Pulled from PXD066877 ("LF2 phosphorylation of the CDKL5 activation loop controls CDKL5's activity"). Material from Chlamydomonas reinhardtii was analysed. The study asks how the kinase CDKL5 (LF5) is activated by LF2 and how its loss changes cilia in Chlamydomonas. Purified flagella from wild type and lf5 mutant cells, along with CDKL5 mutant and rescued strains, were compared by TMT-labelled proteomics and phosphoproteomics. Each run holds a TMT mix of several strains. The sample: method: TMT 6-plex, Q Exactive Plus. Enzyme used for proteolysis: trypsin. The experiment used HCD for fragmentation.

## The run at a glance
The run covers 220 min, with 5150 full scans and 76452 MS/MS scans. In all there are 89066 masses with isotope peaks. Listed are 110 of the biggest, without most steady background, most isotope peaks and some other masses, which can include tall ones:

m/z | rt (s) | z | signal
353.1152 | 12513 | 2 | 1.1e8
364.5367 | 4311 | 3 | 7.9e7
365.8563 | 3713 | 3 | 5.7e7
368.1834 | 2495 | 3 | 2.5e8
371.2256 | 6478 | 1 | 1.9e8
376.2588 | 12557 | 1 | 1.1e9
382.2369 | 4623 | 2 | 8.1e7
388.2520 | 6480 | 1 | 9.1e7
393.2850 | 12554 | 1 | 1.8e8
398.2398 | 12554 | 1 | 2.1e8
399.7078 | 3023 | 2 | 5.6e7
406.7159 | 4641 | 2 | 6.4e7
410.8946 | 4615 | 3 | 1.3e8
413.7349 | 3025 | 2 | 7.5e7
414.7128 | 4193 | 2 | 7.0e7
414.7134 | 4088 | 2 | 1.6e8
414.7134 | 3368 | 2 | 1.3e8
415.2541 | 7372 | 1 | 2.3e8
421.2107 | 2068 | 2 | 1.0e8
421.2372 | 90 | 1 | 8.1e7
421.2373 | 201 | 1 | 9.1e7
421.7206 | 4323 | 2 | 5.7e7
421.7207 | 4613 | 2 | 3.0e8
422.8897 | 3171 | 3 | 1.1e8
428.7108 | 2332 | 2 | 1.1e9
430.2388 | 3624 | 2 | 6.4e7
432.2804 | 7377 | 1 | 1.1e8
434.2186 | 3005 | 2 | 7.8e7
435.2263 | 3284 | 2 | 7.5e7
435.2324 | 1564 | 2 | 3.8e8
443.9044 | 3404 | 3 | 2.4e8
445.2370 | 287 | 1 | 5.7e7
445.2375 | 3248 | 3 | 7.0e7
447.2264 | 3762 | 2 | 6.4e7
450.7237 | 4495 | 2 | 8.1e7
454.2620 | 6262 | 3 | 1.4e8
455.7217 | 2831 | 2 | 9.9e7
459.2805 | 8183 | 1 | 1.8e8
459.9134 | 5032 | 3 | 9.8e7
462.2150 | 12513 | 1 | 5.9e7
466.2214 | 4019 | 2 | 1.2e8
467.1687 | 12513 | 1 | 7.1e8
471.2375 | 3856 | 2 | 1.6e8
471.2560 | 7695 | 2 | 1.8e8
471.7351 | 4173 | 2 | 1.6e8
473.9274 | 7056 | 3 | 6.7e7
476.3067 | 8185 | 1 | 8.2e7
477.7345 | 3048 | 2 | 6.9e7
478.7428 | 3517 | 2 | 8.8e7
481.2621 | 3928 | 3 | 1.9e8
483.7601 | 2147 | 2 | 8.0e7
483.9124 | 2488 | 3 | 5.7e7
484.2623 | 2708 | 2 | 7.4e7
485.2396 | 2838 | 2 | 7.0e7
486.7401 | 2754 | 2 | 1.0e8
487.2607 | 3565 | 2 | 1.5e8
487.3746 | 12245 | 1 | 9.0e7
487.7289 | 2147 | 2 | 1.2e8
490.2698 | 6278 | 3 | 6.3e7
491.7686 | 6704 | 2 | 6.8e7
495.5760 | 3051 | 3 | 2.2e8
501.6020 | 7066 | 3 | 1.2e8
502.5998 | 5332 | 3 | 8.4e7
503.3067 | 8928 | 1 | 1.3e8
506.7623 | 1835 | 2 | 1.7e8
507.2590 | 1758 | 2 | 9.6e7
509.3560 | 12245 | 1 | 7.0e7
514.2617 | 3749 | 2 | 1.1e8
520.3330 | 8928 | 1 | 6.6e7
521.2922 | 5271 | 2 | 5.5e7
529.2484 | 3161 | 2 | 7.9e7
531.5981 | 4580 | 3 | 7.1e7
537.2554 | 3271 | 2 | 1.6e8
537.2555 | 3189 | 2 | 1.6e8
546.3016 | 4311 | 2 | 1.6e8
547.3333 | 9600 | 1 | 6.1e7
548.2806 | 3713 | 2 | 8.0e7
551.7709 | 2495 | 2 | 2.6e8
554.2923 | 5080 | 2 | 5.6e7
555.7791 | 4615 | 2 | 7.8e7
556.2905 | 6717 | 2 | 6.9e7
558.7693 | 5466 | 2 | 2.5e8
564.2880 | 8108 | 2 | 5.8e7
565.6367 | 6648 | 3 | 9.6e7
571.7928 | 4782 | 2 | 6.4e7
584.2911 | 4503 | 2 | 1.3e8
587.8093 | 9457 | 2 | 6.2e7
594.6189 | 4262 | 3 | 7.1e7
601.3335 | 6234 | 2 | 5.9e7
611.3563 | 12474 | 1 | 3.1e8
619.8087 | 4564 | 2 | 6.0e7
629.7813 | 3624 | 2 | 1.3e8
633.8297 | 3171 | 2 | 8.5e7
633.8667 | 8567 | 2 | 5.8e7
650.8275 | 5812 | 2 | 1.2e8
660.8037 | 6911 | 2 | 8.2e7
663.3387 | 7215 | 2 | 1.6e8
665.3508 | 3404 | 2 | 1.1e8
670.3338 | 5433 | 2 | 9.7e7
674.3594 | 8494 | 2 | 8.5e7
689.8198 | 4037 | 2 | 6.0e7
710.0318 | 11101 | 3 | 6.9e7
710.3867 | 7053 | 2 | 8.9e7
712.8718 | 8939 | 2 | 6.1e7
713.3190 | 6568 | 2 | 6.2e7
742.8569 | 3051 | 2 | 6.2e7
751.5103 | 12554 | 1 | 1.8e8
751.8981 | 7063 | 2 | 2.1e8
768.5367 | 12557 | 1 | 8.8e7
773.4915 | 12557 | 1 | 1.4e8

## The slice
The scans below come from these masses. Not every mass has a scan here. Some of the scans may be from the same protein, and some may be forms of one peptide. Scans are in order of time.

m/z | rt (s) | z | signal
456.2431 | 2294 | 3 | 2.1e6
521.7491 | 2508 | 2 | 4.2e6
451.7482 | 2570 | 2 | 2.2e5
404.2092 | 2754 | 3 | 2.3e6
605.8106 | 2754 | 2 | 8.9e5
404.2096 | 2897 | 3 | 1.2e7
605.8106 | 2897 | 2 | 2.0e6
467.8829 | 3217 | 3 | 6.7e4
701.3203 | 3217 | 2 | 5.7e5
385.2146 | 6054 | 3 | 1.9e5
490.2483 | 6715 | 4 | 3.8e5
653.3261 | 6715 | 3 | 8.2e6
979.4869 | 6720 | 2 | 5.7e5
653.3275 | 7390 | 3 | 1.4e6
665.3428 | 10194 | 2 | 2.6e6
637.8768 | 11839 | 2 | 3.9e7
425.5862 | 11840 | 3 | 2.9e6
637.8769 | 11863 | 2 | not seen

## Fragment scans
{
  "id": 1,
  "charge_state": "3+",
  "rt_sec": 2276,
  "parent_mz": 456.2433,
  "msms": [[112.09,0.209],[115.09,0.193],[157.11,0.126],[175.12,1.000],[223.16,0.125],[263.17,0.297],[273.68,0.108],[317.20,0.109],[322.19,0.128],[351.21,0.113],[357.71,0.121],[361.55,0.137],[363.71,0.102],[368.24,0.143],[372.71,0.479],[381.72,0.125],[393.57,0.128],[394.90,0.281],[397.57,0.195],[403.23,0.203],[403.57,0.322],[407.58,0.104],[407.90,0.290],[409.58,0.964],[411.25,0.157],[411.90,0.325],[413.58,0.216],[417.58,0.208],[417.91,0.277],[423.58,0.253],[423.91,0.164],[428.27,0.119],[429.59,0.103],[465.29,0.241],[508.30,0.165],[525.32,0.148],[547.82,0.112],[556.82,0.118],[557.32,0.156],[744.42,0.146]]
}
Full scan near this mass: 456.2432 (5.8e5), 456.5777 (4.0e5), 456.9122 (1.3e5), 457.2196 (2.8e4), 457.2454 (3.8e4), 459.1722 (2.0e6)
Match: [TMT6plex]-RSTST[Phospho]PPRR
Reliability: leaning
Alternatives: [TMT6plex]-RS[Phospho]TSTPPRR, doubtful; [TMT6plex]-RSTS[Phospho]TPPRR, doubtful
Positional isomers that this scan does not fully resolve.
Ion assignments for the first candidate: imm R-NH3 = 112.09, y1-H2O = 157.11, y1 = 175.12, y4 2+ = 263.17, b4-H2O 2+ = 322.19, int PPR = 351.21, b5-H3PO4 2+ = 372.71, y3-NH3 = 411.25, precursor-H3PO4 3+ = 423.58, y3 = 428.27, y4-NH3 = 508.30, y4 = 525.32, b8-H3PO4 2+ = 547.82, b3-NH3 = 557.32, b5-H3PO4 = 744.42

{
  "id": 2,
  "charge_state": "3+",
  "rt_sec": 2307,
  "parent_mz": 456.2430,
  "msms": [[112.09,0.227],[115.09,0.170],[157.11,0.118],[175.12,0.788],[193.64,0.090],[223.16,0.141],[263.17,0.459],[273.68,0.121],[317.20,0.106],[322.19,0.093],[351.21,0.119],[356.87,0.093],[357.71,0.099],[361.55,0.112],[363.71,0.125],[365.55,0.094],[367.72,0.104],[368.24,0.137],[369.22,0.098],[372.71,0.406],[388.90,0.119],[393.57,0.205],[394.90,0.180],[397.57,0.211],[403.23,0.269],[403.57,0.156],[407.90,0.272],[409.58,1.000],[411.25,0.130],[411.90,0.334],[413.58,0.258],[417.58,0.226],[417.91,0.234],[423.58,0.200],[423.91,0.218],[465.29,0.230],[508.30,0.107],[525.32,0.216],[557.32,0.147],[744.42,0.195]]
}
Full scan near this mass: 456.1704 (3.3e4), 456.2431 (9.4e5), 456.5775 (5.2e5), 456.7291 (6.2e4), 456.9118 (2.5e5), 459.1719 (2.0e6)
Match: [TMT6plex]-RSTST[Phospho]PPRR
Reliability: leaning
Alternatives: [TMT6plex]-RS[Phospho]TSTPPRR, doubtful
Positional isomers that this scan does not fully resolve.
Ion assignments for the first candidate: imm R-NH3 = 112.09, y1-H2O = 157.11, y1 = 175.12, b1 2+ = 193.64, y4 2+ = 263.17, b4-H2O 2+ = 322.19, int PPR = 351.21, b5-H3PO4 2+ = 372.71, y3-NH3 = 411.25, precursor-H3PO4 3+ = 423.58, precursor-H3PO4 3+ isotope = 423.91, y4-NH3 = 508.30, y4 = 525.32, b3-NH3 = 557.32, b5-H3PO4 = 744.42

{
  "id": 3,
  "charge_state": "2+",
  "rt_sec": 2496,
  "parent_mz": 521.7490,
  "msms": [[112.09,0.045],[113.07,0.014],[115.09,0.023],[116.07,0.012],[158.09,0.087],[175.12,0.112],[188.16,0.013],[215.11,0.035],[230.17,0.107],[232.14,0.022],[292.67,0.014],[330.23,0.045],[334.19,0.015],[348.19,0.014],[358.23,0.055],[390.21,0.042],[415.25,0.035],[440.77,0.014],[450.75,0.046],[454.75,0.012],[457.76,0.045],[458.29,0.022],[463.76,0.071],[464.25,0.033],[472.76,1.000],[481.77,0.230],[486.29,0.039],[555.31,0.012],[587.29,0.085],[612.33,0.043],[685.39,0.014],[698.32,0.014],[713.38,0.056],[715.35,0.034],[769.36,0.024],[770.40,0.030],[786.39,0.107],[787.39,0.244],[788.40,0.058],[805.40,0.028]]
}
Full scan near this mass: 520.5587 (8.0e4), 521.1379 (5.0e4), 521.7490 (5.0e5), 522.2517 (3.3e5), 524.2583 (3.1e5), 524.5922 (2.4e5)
Match: [TMT6plex]-QGAS[Phospho]GTGR
Reliability: fairly confident
Ion assignments: imm R-NH3 = 112.09, y1-NH3 = 158.09, y1 = 175.12, y2-NH3 = 215.11, intact tag = 230.17, y2 = 232.14, a1 = 330.23, b1 = 358.23, y4 = 390.21, b2 = 415.25, a3 = 458.29, precursor-H3PO4 2+ = 472.76, b3 = 486.29, b4-H3PO4 = 555.31, y7-H3PO4 = 587.29, b5-H3PO4 = 612.33, b6-H3PO4 = 713.38, b7-H3PO4 = 770.40

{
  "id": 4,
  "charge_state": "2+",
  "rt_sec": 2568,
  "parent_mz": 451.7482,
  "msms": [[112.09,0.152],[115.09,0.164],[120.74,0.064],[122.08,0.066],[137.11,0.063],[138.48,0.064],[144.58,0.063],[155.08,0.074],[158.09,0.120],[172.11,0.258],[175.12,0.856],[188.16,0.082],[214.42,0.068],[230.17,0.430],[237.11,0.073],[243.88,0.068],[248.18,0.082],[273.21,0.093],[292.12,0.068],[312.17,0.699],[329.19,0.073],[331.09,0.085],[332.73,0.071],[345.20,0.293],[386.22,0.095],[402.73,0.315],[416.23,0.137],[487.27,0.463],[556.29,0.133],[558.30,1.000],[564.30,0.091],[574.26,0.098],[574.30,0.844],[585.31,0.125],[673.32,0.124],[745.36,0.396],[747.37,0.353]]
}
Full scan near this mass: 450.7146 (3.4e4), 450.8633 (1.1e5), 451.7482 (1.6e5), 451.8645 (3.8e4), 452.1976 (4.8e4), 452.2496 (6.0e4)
Match: [TMT6plex]-DAASPGR
Reliability: fairly confident
Ion assignments: imm R-NH3 = 112.09, int PG = 155.08, y1-NH3 = 158.09, y1 = 175.12, intact tag = 230.17, y3-NH3 = 312.17, y3 = 329.19, b1 = 345.20, b2 = 416.23, b3 = 487.27, b4-H2O = 556.29, y6 = 558.30, b4 = 574.30

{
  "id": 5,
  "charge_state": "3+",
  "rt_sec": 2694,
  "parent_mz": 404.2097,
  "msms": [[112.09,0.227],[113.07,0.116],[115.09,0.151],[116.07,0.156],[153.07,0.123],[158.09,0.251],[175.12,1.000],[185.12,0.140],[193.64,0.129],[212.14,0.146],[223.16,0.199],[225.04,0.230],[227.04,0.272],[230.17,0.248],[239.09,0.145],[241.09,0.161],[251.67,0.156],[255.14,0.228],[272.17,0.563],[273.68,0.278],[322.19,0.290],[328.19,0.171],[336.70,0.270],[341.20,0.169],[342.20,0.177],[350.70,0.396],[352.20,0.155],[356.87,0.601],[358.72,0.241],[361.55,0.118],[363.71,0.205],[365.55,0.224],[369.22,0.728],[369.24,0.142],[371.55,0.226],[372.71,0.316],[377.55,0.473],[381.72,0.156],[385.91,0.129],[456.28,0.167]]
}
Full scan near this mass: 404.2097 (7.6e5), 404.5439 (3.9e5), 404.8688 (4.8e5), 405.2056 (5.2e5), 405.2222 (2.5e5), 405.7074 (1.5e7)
Match: [TMT6plex]-RSTS[Phospho]TPPR
Reliability: tentative
Alternatives: [TMT6plex]-RSTST[Phospho]PPR, tentative; [TMT6plex]-RST[Phospho]STPPR, doubtful; [TMT6plex]-RS[Phospho]TSTPPR, doubtful
Positional isomers that this scan does not fully resolve.
Ion assignments for the first candidate: imm R-NH3 = 112.09, y1-NH3 = 158.09, y1 = 175.12, y3 2+ = 185.12, b1 2+ = 193.64, intact tag = 230.17, y2-NH3 = 255.14, y2 = 272.17, b4-H3PO4 2+ = 322.19, y3-NH3 = 352.20, y3 = 369.22, precursor-H3PO4 3+ = 371.55, b5-H3PO4 2+ = 372.71, b2-NH3 = 456.28

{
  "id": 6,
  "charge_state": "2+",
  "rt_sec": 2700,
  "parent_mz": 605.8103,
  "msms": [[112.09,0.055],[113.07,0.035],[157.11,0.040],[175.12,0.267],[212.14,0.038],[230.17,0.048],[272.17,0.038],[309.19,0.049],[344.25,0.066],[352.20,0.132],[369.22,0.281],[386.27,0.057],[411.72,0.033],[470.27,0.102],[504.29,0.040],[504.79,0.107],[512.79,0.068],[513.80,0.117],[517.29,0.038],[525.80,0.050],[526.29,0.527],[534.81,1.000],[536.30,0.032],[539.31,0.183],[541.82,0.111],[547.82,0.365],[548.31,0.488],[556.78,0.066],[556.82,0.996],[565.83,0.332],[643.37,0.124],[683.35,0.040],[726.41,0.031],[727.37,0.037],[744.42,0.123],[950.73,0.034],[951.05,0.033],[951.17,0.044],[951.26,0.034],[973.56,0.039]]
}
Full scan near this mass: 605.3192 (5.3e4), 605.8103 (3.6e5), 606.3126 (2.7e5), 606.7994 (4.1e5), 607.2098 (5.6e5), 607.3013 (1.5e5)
Match: [TMT6plex]-RSTS[Phospho]TPPR
Reliability: tentative
Alternatives: [TMT6plex]-RS[Phospho]TSTPPR, doubtful; [TMT6plex]-RST[Phospho]STPPR, doubtful
Positional isomers that this scan does not fully resolve.
Ion assignments for the first candidate: imm R-NH3 = 112.09, y1-H2O = 157.11, y1 = 175.12, intact tag = 230.17, y2 = 272.17, y3-NH3 = 352.20, y3 = 369.22, b1 = 386.27, y4 = 470.27, precursor-H3PO4 2+ = 556.82, b4-H3PO4 = 643.37, y7-H3PO4 = 727.37, b5-H3PO4 = 744.42

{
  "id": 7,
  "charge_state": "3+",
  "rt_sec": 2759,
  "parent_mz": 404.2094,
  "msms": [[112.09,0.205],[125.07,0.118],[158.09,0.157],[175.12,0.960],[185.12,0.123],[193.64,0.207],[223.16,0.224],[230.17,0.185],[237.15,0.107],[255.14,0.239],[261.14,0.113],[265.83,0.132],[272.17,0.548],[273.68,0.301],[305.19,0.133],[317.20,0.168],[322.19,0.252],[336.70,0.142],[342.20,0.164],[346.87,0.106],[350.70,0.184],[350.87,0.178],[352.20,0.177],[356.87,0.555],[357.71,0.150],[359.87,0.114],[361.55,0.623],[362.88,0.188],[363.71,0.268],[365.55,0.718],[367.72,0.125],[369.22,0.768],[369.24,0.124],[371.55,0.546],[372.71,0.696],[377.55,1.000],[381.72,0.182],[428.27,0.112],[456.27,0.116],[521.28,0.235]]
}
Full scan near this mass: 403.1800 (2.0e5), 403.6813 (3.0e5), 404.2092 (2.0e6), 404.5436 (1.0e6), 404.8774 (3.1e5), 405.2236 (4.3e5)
Match: [TMT6plex]-RSTS[Phospho]TPPR
Reliability: tentative
Alternatives: [TMT6plex]-RSTST[Phospho]PPR, tentative; [TMT6plex]-RST[Phospho]STPPR, doubtful
Positional isomers that this scan does not fully resolve.
Ion assignments for the first candidate: imm R-NH3 = 112.09, y1-NH3 = 158.09, y1 = 175.12, y3 2+ = 185.12, b1 2+ = 193.64, intact tag = 230.17, b2 2+ = 237.15, y2-NH3 = 255.14, y2 = 272.17, b4-H3PO4 2+ = 322.19, y3-NH3 = 352.20, y3 = 369.22, precursor-H3PO4 3+ = 371.55, b5-H3PO4 2+ = 372.71, b2-NH3 = 456.27

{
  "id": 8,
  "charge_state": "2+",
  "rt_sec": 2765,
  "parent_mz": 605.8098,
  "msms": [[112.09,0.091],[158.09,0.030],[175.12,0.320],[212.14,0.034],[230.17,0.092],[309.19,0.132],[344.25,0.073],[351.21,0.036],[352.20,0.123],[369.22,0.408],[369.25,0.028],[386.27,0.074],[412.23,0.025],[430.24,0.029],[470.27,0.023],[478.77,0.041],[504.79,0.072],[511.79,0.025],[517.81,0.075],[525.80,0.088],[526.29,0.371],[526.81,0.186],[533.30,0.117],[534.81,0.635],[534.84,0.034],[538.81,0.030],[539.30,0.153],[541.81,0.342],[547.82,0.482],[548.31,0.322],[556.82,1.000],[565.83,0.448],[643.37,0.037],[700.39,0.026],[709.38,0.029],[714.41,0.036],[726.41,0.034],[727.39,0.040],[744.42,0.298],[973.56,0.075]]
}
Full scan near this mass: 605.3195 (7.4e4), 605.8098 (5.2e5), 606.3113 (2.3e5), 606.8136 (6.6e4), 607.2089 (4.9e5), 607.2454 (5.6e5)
Match: [TMT6plex]-RSTS[Phospho]TPPR
Reliability: tentative
Alternatives: [TMT6plex]-RSTST[Phospho]PPR, doubtful; [TMT6plex]-RS[Phospho]TSTPPR, doubtful; [TMT6plex]-RST[Phospho]STPPR, doubtful
Positional isomers that this scan does not fully resolve.
Ion assignments for the first candidate: imm R-NH3 = 112.09, y1-NH3 = 158.09, y1 = 175.12, intact tag = 230.17, y3-H2O = 351.21, y3-NH3 = 352.20, y3 = 369.22, b1 = 386.27, y4 = 470.27, y5-H3PO4 = 539.30, precursor-H3PO4 2+ = 556.82, b4-H3PO4 = 643.37, y7-H3PO4 = 727.39, b5-H3PO4 = 744.42

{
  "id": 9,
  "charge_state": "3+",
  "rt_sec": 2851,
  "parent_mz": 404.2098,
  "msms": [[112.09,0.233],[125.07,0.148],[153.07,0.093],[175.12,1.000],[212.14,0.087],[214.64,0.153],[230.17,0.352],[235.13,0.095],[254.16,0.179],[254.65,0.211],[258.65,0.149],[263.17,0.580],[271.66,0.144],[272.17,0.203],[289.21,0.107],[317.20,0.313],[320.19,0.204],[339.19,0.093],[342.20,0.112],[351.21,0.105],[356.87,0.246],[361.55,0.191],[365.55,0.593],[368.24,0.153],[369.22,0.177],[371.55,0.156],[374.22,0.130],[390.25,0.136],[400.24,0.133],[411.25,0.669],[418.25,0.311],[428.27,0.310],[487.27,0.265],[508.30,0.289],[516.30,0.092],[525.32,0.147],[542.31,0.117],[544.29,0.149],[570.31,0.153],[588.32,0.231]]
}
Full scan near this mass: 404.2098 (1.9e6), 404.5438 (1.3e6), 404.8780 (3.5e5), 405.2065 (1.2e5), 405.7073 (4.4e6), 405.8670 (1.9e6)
Match: [TMT6plex]-STST[Phospho]PPRR
Reliability: leaning
Alternatives: [TMT6plex]-STS[Phospho]TPPRR, doubtful; [TMT6plex]-STST[Phospho]PRPR, doubtful
Ion assignments for the first candidate: imm R-NH3 = 112.09, y1 = 175.12, y3 2+ = 214.64, intact tag = 230.17, int PR = 254.16, y4-NH3 2+ = 254.65, y4 2+ = 263.17, a1 = 289.21, b1 = 317.20, int PPR = 351.21, precursor-H3PO4 3+ = 371.55, a2 = 390.25, b2-H2O = 400.24, y3-NH3 = 411.25, b2 = 418.25, y3 = 428.27, b3-H2O = 487.27, y4-NH3 = 508.30, y4 = 525.32, b4-H3PO4 = 588.32

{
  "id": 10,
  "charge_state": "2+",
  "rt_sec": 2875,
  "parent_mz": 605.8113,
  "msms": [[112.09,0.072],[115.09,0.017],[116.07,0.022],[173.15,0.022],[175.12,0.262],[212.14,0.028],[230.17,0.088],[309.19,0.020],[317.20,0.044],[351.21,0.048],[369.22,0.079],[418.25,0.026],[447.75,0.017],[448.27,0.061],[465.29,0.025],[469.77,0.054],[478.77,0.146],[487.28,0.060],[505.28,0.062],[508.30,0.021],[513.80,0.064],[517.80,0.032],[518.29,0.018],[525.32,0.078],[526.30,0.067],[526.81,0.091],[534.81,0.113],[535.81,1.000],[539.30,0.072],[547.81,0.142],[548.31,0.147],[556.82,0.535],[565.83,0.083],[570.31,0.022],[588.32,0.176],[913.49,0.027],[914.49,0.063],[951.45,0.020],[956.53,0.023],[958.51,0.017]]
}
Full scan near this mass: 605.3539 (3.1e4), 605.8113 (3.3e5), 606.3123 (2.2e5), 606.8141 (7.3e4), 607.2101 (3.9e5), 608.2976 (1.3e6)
Match: [TMT6plex]-STST[Phospho]PPRR
Reliability: fairly confident
Ion assignments: imm R-NH3 = 112.09, y1 = 175.12, intact tag = 230.17, b1 = 317.20, int PPR = 351.21, b2 = 418.25, b7-H3PO4 2+ = 469.77, b3 = 505.28, y4-NH3 = 508.30, y4 = 525.32, precursor-H3PO4 2+ = 556.82, b4-H3PO4 = 588.32

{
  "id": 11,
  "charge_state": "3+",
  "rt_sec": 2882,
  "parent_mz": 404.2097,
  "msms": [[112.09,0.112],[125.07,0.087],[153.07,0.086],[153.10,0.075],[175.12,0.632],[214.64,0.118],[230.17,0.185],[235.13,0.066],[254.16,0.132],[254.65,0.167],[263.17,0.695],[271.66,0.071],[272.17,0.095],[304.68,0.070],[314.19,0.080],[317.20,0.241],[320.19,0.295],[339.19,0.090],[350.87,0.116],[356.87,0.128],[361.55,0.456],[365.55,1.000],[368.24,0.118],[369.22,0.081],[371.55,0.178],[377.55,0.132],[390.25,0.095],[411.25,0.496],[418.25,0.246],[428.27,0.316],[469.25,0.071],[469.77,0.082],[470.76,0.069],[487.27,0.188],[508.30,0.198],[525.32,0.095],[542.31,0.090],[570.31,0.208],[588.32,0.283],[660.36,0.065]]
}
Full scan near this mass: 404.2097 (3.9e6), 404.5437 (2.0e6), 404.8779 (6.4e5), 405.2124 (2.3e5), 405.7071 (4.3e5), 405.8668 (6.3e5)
The same neutral mass as scan 10, at another charge and at about the same time. Recurring here: that scan's b1, b2, y1 and y4.
Match: [TMT6plex]-STST[Phospho]PPRR
Reliability: fairly confident
Alternatives: [TMT6plex]-STS[Phospho]TPPRR, doubtful
Positional isomers that this scan does not fully resolve.
Ion assignments for the first candidate: imm R-NH3 = 112.09, y1 = 175.12, y3 2+ = 214.64, intact tag = 230.17, int PR = 254.16, y4-NH3 2+ = 254.65, y4 2+ = 263.17, y5-H3PO4 2+ = 304.68, b1 = 317.20, precursor-H3PO4 3+ = 371.55, a2 = 390.25, y3-NH3 = 411.25, b2 = 418.25, y3 = 428.27, b7-H3PO4 2+ = 469.77, b3-H2O = 487.27, y4-NH3 = 508.30, y4 = 525.32, b4-H3PO4 = 588.32

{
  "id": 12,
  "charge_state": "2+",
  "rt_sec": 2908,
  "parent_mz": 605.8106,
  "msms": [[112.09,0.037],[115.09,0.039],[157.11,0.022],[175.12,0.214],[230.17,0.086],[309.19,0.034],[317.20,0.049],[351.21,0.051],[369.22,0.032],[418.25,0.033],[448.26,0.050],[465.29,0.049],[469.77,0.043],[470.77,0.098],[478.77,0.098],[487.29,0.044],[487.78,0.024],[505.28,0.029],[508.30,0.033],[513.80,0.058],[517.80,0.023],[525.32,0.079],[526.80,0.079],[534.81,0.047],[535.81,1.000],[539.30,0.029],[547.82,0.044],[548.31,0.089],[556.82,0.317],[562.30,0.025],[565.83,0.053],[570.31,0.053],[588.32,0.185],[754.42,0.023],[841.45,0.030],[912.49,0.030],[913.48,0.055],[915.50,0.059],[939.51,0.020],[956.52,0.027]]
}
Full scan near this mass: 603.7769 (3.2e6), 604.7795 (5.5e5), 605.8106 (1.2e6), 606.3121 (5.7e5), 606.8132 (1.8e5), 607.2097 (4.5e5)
Same neutral mass as scan 11, at another charge and at about the same time. The peaks in common include scan 11's b1, b2, y1 and y4.
Match: [TMT6plex]-STST[Phospho]PPRR
Reliability: fairly confident
Ion assignments: imm R-NH3 = 112.09, y1-H2O = 157.11, y1 = 175.12, intact tag = 230.17, b1 = 317.20, int PPR = 351.21, b2 = 418.25, b7-H3PO4 2+ = 469.77, b3 = 505.28, y4-NH3 = 508.30, y4 = 525.32, precursor-H3PO4 2+ = 556.82, b4-H3PO4 = 588.32

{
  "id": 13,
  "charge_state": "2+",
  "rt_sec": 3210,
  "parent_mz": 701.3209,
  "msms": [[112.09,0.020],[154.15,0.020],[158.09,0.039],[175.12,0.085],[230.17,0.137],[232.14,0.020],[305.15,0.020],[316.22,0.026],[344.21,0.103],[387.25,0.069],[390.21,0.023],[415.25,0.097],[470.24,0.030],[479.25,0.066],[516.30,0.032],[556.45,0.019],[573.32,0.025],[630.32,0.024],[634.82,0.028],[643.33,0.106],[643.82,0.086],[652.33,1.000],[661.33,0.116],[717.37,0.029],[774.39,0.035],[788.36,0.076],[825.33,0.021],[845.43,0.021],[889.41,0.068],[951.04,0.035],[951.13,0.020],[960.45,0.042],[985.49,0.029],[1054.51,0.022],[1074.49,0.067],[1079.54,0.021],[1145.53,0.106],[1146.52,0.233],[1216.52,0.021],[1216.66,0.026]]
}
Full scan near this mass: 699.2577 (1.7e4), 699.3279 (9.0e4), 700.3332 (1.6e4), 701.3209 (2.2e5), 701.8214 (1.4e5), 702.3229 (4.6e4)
Match: [TMT6plex]-NATGGSGAS[Phospho]ASGR
Reliability: fairly confident
Ion assignments: imm R-NH3 = 112.09, y1-NH3 = 158.09, y1 = 175.12, intact tag = 230.17, y2 = 232.14, a1 = 316.22, b1 = 344.21, a2 = 387.25, y4 = 390.21, b2 = 415.25, b3 = 516.30, b4 = 573.32, precursor-H3PO4 2+ = 652.33, b6 = 717.37, b7 = 774.39, y10-H3PO4 = 788.36, b8 = 845.43, y11-H3PO4 = 889.41, y12-H3PO4 = 960.45, b10-H3PO4 = 985.49

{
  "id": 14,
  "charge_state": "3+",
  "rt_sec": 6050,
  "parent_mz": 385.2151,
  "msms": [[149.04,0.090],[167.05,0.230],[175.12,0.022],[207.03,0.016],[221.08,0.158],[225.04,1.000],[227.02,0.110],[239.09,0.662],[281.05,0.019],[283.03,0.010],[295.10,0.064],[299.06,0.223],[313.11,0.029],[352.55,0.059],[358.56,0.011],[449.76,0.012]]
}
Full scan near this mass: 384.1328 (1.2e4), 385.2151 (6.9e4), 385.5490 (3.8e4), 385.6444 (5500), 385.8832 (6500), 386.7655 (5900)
Match: unidentified

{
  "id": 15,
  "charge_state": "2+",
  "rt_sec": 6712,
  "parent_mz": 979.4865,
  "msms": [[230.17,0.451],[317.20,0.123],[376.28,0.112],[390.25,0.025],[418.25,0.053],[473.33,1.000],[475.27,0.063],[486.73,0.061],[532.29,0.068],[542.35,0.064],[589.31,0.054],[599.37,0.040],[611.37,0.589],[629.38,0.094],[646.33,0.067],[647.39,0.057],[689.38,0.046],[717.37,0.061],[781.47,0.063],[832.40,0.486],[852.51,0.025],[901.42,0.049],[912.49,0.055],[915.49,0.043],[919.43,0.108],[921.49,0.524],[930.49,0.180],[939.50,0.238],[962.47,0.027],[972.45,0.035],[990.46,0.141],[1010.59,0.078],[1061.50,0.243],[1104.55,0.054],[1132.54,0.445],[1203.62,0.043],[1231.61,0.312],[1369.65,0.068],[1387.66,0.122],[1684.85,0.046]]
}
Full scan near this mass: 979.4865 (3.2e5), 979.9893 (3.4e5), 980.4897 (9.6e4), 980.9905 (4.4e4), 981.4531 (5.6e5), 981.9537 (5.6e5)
Match: [TMT6plex]-STGGGGADSAAAVSS[Phospho]PK[TMT6plex]
Reliability: fairly confident
Ion assignments: intact tag = 230.17, b1 = 317.20, y1 = 376.28, a2 = 390.25, b2 = 418.25, y2 = 473.33, b3 = 475.27, b4 = 532.29, y3-H3PO4 = 542.35, b5 = 589.31, y4-H3PO4 = 629.38, b6 = 646.33, a7 = 689.38, b7 = 717.37, b8 = 832.40, b9-H2O = 901.42, b9 = 919.43, precursor-H3PO4 2+ = 930.49, a10 = 962.47, b10-H2O = 972.45, b10 = 990.46, b11 = 1061.50, a12 = 1104.55, b12 = 1132.54, a13 = 1203.62, b13 = 1231.61, y12 = 1369.65, b15-H3PO4 = 1387.66

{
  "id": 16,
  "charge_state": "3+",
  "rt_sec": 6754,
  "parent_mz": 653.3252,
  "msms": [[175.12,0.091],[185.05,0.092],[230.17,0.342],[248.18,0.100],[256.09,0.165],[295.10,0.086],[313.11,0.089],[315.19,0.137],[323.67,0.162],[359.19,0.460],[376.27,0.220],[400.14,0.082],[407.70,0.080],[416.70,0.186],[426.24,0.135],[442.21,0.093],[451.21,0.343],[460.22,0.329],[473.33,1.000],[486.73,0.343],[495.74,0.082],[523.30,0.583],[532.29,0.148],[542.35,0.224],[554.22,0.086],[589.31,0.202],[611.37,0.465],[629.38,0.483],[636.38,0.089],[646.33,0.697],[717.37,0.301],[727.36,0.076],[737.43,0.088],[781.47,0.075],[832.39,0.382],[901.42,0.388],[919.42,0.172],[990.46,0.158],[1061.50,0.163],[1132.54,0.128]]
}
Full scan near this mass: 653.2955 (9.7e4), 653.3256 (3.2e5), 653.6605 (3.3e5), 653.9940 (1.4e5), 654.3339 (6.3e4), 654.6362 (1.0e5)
The same neutral mass as scan 15, at another charge. Shared peaks include scan 15's b7, b8, b9, b10, b11, b12, y1 and y2.
Match: [TMT6plex]-STGGGGADSAAAVSS[Phospho]PK[TMT6plex]
Reliability: confident
Ion assignments: intact tag = 230.17, y4-H3PO4 2+ = 315.19, y1 = 376.27, y2 = 473.33, b4 = 532.29, y3-H3PO4 = 542.35, b5 = 589.31, y4-H3PO4 = 629.38, b6 = 646.33, b7 = 717.37, y4 = 727.36, b8 = 832.39, b9-H2O = 901.42, b9 = 919.42, b10 = 990.46, b11 = 1061.50, b12 = 1132.54

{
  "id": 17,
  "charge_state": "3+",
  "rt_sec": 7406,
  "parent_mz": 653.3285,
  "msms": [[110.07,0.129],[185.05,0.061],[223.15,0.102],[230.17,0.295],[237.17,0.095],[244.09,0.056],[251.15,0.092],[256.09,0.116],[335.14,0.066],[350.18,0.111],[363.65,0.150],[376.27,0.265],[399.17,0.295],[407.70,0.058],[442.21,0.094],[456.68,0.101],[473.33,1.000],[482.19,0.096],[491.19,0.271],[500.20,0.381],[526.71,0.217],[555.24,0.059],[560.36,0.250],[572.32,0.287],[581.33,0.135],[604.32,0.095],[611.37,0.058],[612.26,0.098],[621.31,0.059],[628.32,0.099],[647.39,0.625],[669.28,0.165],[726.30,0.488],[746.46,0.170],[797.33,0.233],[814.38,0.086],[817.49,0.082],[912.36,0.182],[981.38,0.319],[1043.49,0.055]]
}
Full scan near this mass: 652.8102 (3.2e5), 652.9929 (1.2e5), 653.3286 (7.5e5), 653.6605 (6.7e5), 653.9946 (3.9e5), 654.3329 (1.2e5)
Match: [TMT6plex]-S[Phospho]TGGGGADSAAAVSSPK[TMT6plex]
Reliability: leaning
Alternatives: [TMT6plex]-ST[Phospho]GGGGADSAAAVSSPK[TMT6plex], doubtful
Positional isomers that this scan does not fully resolve.
Ion assignments for the first candidate: intact tag = 230.17, y2 2+ = 237.17, int GAD = 244.09, y1 = 376.27, y2 = 473.33, b3 = 555.24, y3 = 560.36, b4 = 612.26, b6-H3PO4 = 628.32, y4 = 647.39, b5 = 669.28, b6 = 726.30, y5 = 746.46, b7 = 797.33, b8-H3PO4 = 814.38, y6 = 817.49, b8 = 912.36, b9-H2O = 981.38, b11-H3PO4 = 1043.49

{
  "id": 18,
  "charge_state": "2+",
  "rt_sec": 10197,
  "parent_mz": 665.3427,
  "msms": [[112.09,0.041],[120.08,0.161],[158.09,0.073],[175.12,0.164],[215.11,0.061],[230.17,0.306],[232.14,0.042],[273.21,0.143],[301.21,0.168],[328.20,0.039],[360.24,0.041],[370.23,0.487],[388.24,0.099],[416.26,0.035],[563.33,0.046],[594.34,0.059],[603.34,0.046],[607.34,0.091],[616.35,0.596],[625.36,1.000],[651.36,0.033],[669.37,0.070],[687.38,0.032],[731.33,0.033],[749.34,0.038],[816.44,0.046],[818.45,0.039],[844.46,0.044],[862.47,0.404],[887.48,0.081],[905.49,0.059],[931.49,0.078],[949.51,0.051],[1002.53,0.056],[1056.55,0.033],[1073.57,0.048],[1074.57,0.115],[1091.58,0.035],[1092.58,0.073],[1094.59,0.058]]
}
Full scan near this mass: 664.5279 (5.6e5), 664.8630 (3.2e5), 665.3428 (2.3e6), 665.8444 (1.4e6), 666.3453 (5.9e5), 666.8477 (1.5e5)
Match: [TMT6plex]-AS[Phospho]PTTFALGR
Reliability: confident
Ion assignments: imm R-NH3 = 112.09, imm F = 120.08, y1-NH3 = 158.09, y1 = 175.12, y2-NH3 = 215.11, intact tag = 230.17, y2 = 232.14, a1 = 273.21, b1 = 301.21, y3-NH3 = 328.20, b2-H3PO4 = 370.23, y4 = 416.26, y5 = 563.33, precursor-H3PO4 2+ = 616.35, b5-H3PO4 = 669.37, b5-H2O = 749.34, b6-H3PO4 = 816.44, y8-H2O = 844.46, y8 = 862.47, b7-H3PO4 = 887.48, y9-H3PO4 = 931.49

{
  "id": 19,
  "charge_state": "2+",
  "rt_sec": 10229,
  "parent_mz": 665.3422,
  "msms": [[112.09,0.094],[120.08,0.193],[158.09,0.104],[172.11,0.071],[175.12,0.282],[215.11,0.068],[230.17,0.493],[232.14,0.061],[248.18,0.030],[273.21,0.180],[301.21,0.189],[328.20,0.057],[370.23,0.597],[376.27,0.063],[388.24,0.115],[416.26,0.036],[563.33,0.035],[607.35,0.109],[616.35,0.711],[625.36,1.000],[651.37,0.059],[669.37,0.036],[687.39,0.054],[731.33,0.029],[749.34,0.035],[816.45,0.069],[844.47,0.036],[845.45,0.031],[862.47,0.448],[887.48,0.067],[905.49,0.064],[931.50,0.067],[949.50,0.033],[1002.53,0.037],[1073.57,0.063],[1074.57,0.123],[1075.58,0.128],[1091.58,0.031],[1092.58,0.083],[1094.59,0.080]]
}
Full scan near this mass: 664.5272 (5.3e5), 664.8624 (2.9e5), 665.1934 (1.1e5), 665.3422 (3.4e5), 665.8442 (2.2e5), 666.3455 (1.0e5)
The same precursor as scan 18. Shared peaks include scan 18's b1, y1, y2, y4, y5 and y8.
Match: [TMT6plex]-AS[Phospho]PTTFALGR
Reliability: confident
Ion assignments: imm R-NH3 = 112.09, imm F = 120.08, y1-NH3 = 158.09, y1 = 175.12, y2-NH3 = 215.11, intact tag = 230.17, y2 = 232.14, a1 = 273.21, b1 = 301.21, y3-NH3 = 328.20, b2-H3PO4 = 370.23, y4 = 416.26, y5 = 563.33, precursor-H3PO4 2+ = 616.35, b5-H3PO4 = 669.37, b5-H2O = 749.34, b6-H3PO4 = 816.45, y8-H2O = 844.47, y8-NH3 = 845.45, y8 = 862.47, b7-H3PO4 = 887.48, y9-H3PO4 = 931.50

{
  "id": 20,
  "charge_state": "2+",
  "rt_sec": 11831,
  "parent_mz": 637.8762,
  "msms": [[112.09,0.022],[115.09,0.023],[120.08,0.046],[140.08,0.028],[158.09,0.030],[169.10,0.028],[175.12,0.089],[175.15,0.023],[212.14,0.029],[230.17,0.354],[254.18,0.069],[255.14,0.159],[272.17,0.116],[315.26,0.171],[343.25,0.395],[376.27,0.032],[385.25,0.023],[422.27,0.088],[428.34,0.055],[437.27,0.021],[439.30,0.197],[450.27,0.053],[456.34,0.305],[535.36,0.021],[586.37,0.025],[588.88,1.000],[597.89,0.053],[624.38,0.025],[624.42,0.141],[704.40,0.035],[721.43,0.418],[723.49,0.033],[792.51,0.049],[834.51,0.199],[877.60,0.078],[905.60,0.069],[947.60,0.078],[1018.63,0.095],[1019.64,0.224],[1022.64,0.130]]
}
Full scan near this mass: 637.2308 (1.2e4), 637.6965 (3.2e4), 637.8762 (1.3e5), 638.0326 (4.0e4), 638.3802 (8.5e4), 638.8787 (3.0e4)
Match: [TMT6plex]-LLPAVS[Phospho]IPR
Reliability: confident
Ion assignments: imm R-NH3 = 112.09, y1-NH3 = 158.09, int PA = 169.10, y1 = 175.12, intact tag = 230.17, y2-NH3 = 255.14, y2 = 272.17, a1 = 315.26, b1 = 343.25, y3 = 385.25, a2 = 428.34, b2 = 456.34, precursor-H3PO4 2+ = 588.88, y6-H3PO4 = 624.38, b4 = 624.42, y7-H3PO4 = 721.43, b5 = 723.49, b6-H3PO4 = 792.51, y8-H3PO4 = 834.51, b7-H3PO4 = 905.60

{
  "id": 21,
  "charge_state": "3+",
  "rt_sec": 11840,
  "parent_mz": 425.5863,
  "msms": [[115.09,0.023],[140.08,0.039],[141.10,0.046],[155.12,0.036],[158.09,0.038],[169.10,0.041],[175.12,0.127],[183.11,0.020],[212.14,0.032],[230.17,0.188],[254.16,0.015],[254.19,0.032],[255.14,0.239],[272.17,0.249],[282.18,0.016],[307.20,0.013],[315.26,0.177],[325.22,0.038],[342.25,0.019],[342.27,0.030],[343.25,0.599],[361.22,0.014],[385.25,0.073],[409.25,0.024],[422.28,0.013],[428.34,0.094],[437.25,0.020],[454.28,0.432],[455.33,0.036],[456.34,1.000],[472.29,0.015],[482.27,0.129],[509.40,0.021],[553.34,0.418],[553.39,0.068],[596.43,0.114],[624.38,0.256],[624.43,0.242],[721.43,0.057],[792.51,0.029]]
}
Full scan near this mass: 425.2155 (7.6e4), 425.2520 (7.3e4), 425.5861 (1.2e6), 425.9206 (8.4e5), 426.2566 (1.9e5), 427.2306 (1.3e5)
Same neutral mass as scan 20, in a different charge state and at about the same time. Recurring here: that scan's b1, b2, b4, y1, y2 and y3.
Match: [TMT6plex]-LLPAVS[Phospho]IPR
Reliability: confident
Ion assignments: int PA-CO = 141.10, y1-NH3 = 158.09, int PA = 169.10, y1 = 175.12, intact tag = 230.17, y2-H2O = 254.16, y2-NH3 = 255.14, y2 = 272.17, int LPA = 282.18, a1 = 315.26, b1 = 343.25, y7-H3PO4 2+ = 361.22, y3 = 385.25, a2 = 428.34, y4-H3PO4 = 454.28, b2 = 456.34, y5-H3PO4 = 553.34, b3 = 553.39, a4 = 596.43, y6-H3PO4 = 624.38, b4 = 624.43, y7-H3PO4 = 721.43, b6-H3PO4 = 792.51

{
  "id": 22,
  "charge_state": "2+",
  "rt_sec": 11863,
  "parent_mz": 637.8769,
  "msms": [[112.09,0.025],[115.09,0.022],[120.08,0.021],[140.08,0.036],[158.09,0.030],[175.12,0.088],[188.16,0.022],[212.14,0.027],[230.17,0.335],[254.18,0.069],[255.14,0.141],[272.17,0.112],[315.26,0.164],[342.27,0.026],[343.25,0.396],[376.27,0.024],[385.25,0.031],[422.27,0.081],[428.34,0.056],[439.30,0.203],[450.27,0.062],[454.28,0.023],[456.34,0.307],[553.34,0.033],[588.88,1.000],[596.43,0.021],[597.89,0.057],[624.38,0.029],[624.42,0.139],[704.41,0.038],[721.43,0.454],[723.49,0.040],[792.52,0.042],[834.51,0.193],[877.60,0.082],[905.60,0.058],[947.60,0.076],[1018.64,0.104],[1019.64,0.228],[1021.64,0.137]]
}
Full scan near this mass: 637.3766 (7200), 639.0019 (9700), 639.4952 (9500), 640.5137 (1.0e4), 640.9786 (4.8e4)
The same precursor as scan 20. Recurring here: that scan's b1, b2, b4, b5, y1, y2 and y3.
Match: [TMT6plex]-LLPAVS[Phospho]IPR
Reliability: confident
Ion assignments: imm R-NH3 = 112.09, y1-NH3 = 158.09, y1 = 175.12, intact tag = 230.17, y2-NH3 = 255.14, y2 = 272.17, a1 = 315.26, b1 = 343.25, y3 = 385.25, a2 = 428.34, y4-H3PO4 = 454.28, b2 = 456.34, y5-H3PO4 = 553.34, precursor-H3PO4 2+ = 588.88, a4 = 596.43, y6-H3PO4 = 624.38, b4 = 624.42, y7-H3PO4 = 721.43, b5 = 723.49, b6-H3PO4 = 792.52, y8-H3PO4 = 834.51, b7-H3PO4 = 905.60

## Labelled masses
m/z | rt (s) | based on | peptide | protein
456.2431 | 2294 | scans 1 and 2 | [TMT6plex]-RSTST[Phospho]PPRR (site uncertain) | Uncharacterized protein (A0A2K3DXH3)
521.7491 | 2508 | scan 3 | [TMT6plex]-QGAS[Phospho]GTGR | Uncharacterized protein (A8JF86)
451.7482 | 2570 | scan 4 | [TMT6plex]-DAASPGR | Uncharacterized protein (A0A2K3DXH3)
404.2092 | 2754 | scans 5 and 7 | [TMT6plex]-RSTS[Phospho]TPPR (site uncertain) | Uncharacterized protein (A0A2K3DXH3)
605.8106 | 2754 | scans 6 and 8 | [TMT6plex]-RSTS[Phospho]TPPR (site uncertain) | Uncharacterized protein (A0A2K3DXH3)
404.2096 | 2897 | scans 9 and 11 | [TMT6plex]-STST[Phospho]PPRR (site uncertain) | Uncharacterized protein (A0A2K3DXH3)
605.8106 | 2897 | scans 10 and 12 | [TMT6plex]-STST[Phospho]PPRR | Uncharacterized protein (A0A2K3DXH3)
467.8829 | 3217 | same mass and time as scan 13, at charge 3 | [TMT6plex]-NATGGSGAS[Phospho]ASGR | Uncharacterized protein (A8JF86)
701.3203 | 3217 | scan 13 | [TMT6plex]-NATGGSGAS[Phospho]ASGR | Uncharacterized protein (A8JF86)
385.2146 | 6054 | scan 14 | unassigned | -
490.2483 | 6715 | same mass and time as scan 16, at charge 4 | [TMT6plex]-STGGGGADSAAAVSS[Phospho]PK[TMT6plex] | Uncharacterized protein (A0A2K3DXH3)
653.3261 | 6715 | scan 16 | [TMT6plex]-STGGGGADSAAAVSS[Phospho]PK[TMT6plex] | Uncharacterized protein (A0A2K3DXH3)
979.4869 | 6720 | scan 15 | [TMT6plex]-STGGGGADSAAAVSS[Phospho]PK[TMT6plex] | Uncharacterized protein (A0A2K3DXH3)
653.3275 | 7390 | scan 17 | [TMT6plex]-S[Phospho]TGGGGADSAAAVSSPK[TMT6plex] (site uncertain) | Uncharacterized protein (A0A2K3DXH3)
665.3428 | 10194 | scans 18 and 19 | [TMT6plex]-AS[Phospho]PTTFALGR | Uncharacterized protein (A0A2K3DXH3)
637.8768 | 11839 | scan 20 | [TMT6plex]-LLPAVS[Phospho]IPR | Uncharacterized protein (A0A2K3DXH3)
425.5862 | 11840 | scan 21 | [TMT6plex]-LLPAVS[Phospho]IPR | Uncharacterized protein (A0A2K3DXH3)
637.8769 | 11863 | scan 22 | [TMT6plex]-LLPAVS[Phospho]IPR | Uncharacterized protein (A0A2K3DXH3)

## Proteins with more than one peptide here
- Scans 1, 4, 5, 6, 7, 8, 9, 10, 11, 12, 15, 16, 17, 18, 19, 20, 21 and 22: 7 peptides of Uncharacterized protein (CHLRE_03g176600v5, A0A2K3DXH3). These scans cover residues 151-176, 272-280, 328-334 and 353-362 of its 390 residues. Scan 2 may belong here too.
- Scans 3 and 13: 2 peptides of Uncharacterized protein (CHLRE_16g665300v5, A8JF86). These scans cover residues 466-473 and 626-638 of its 717 residues.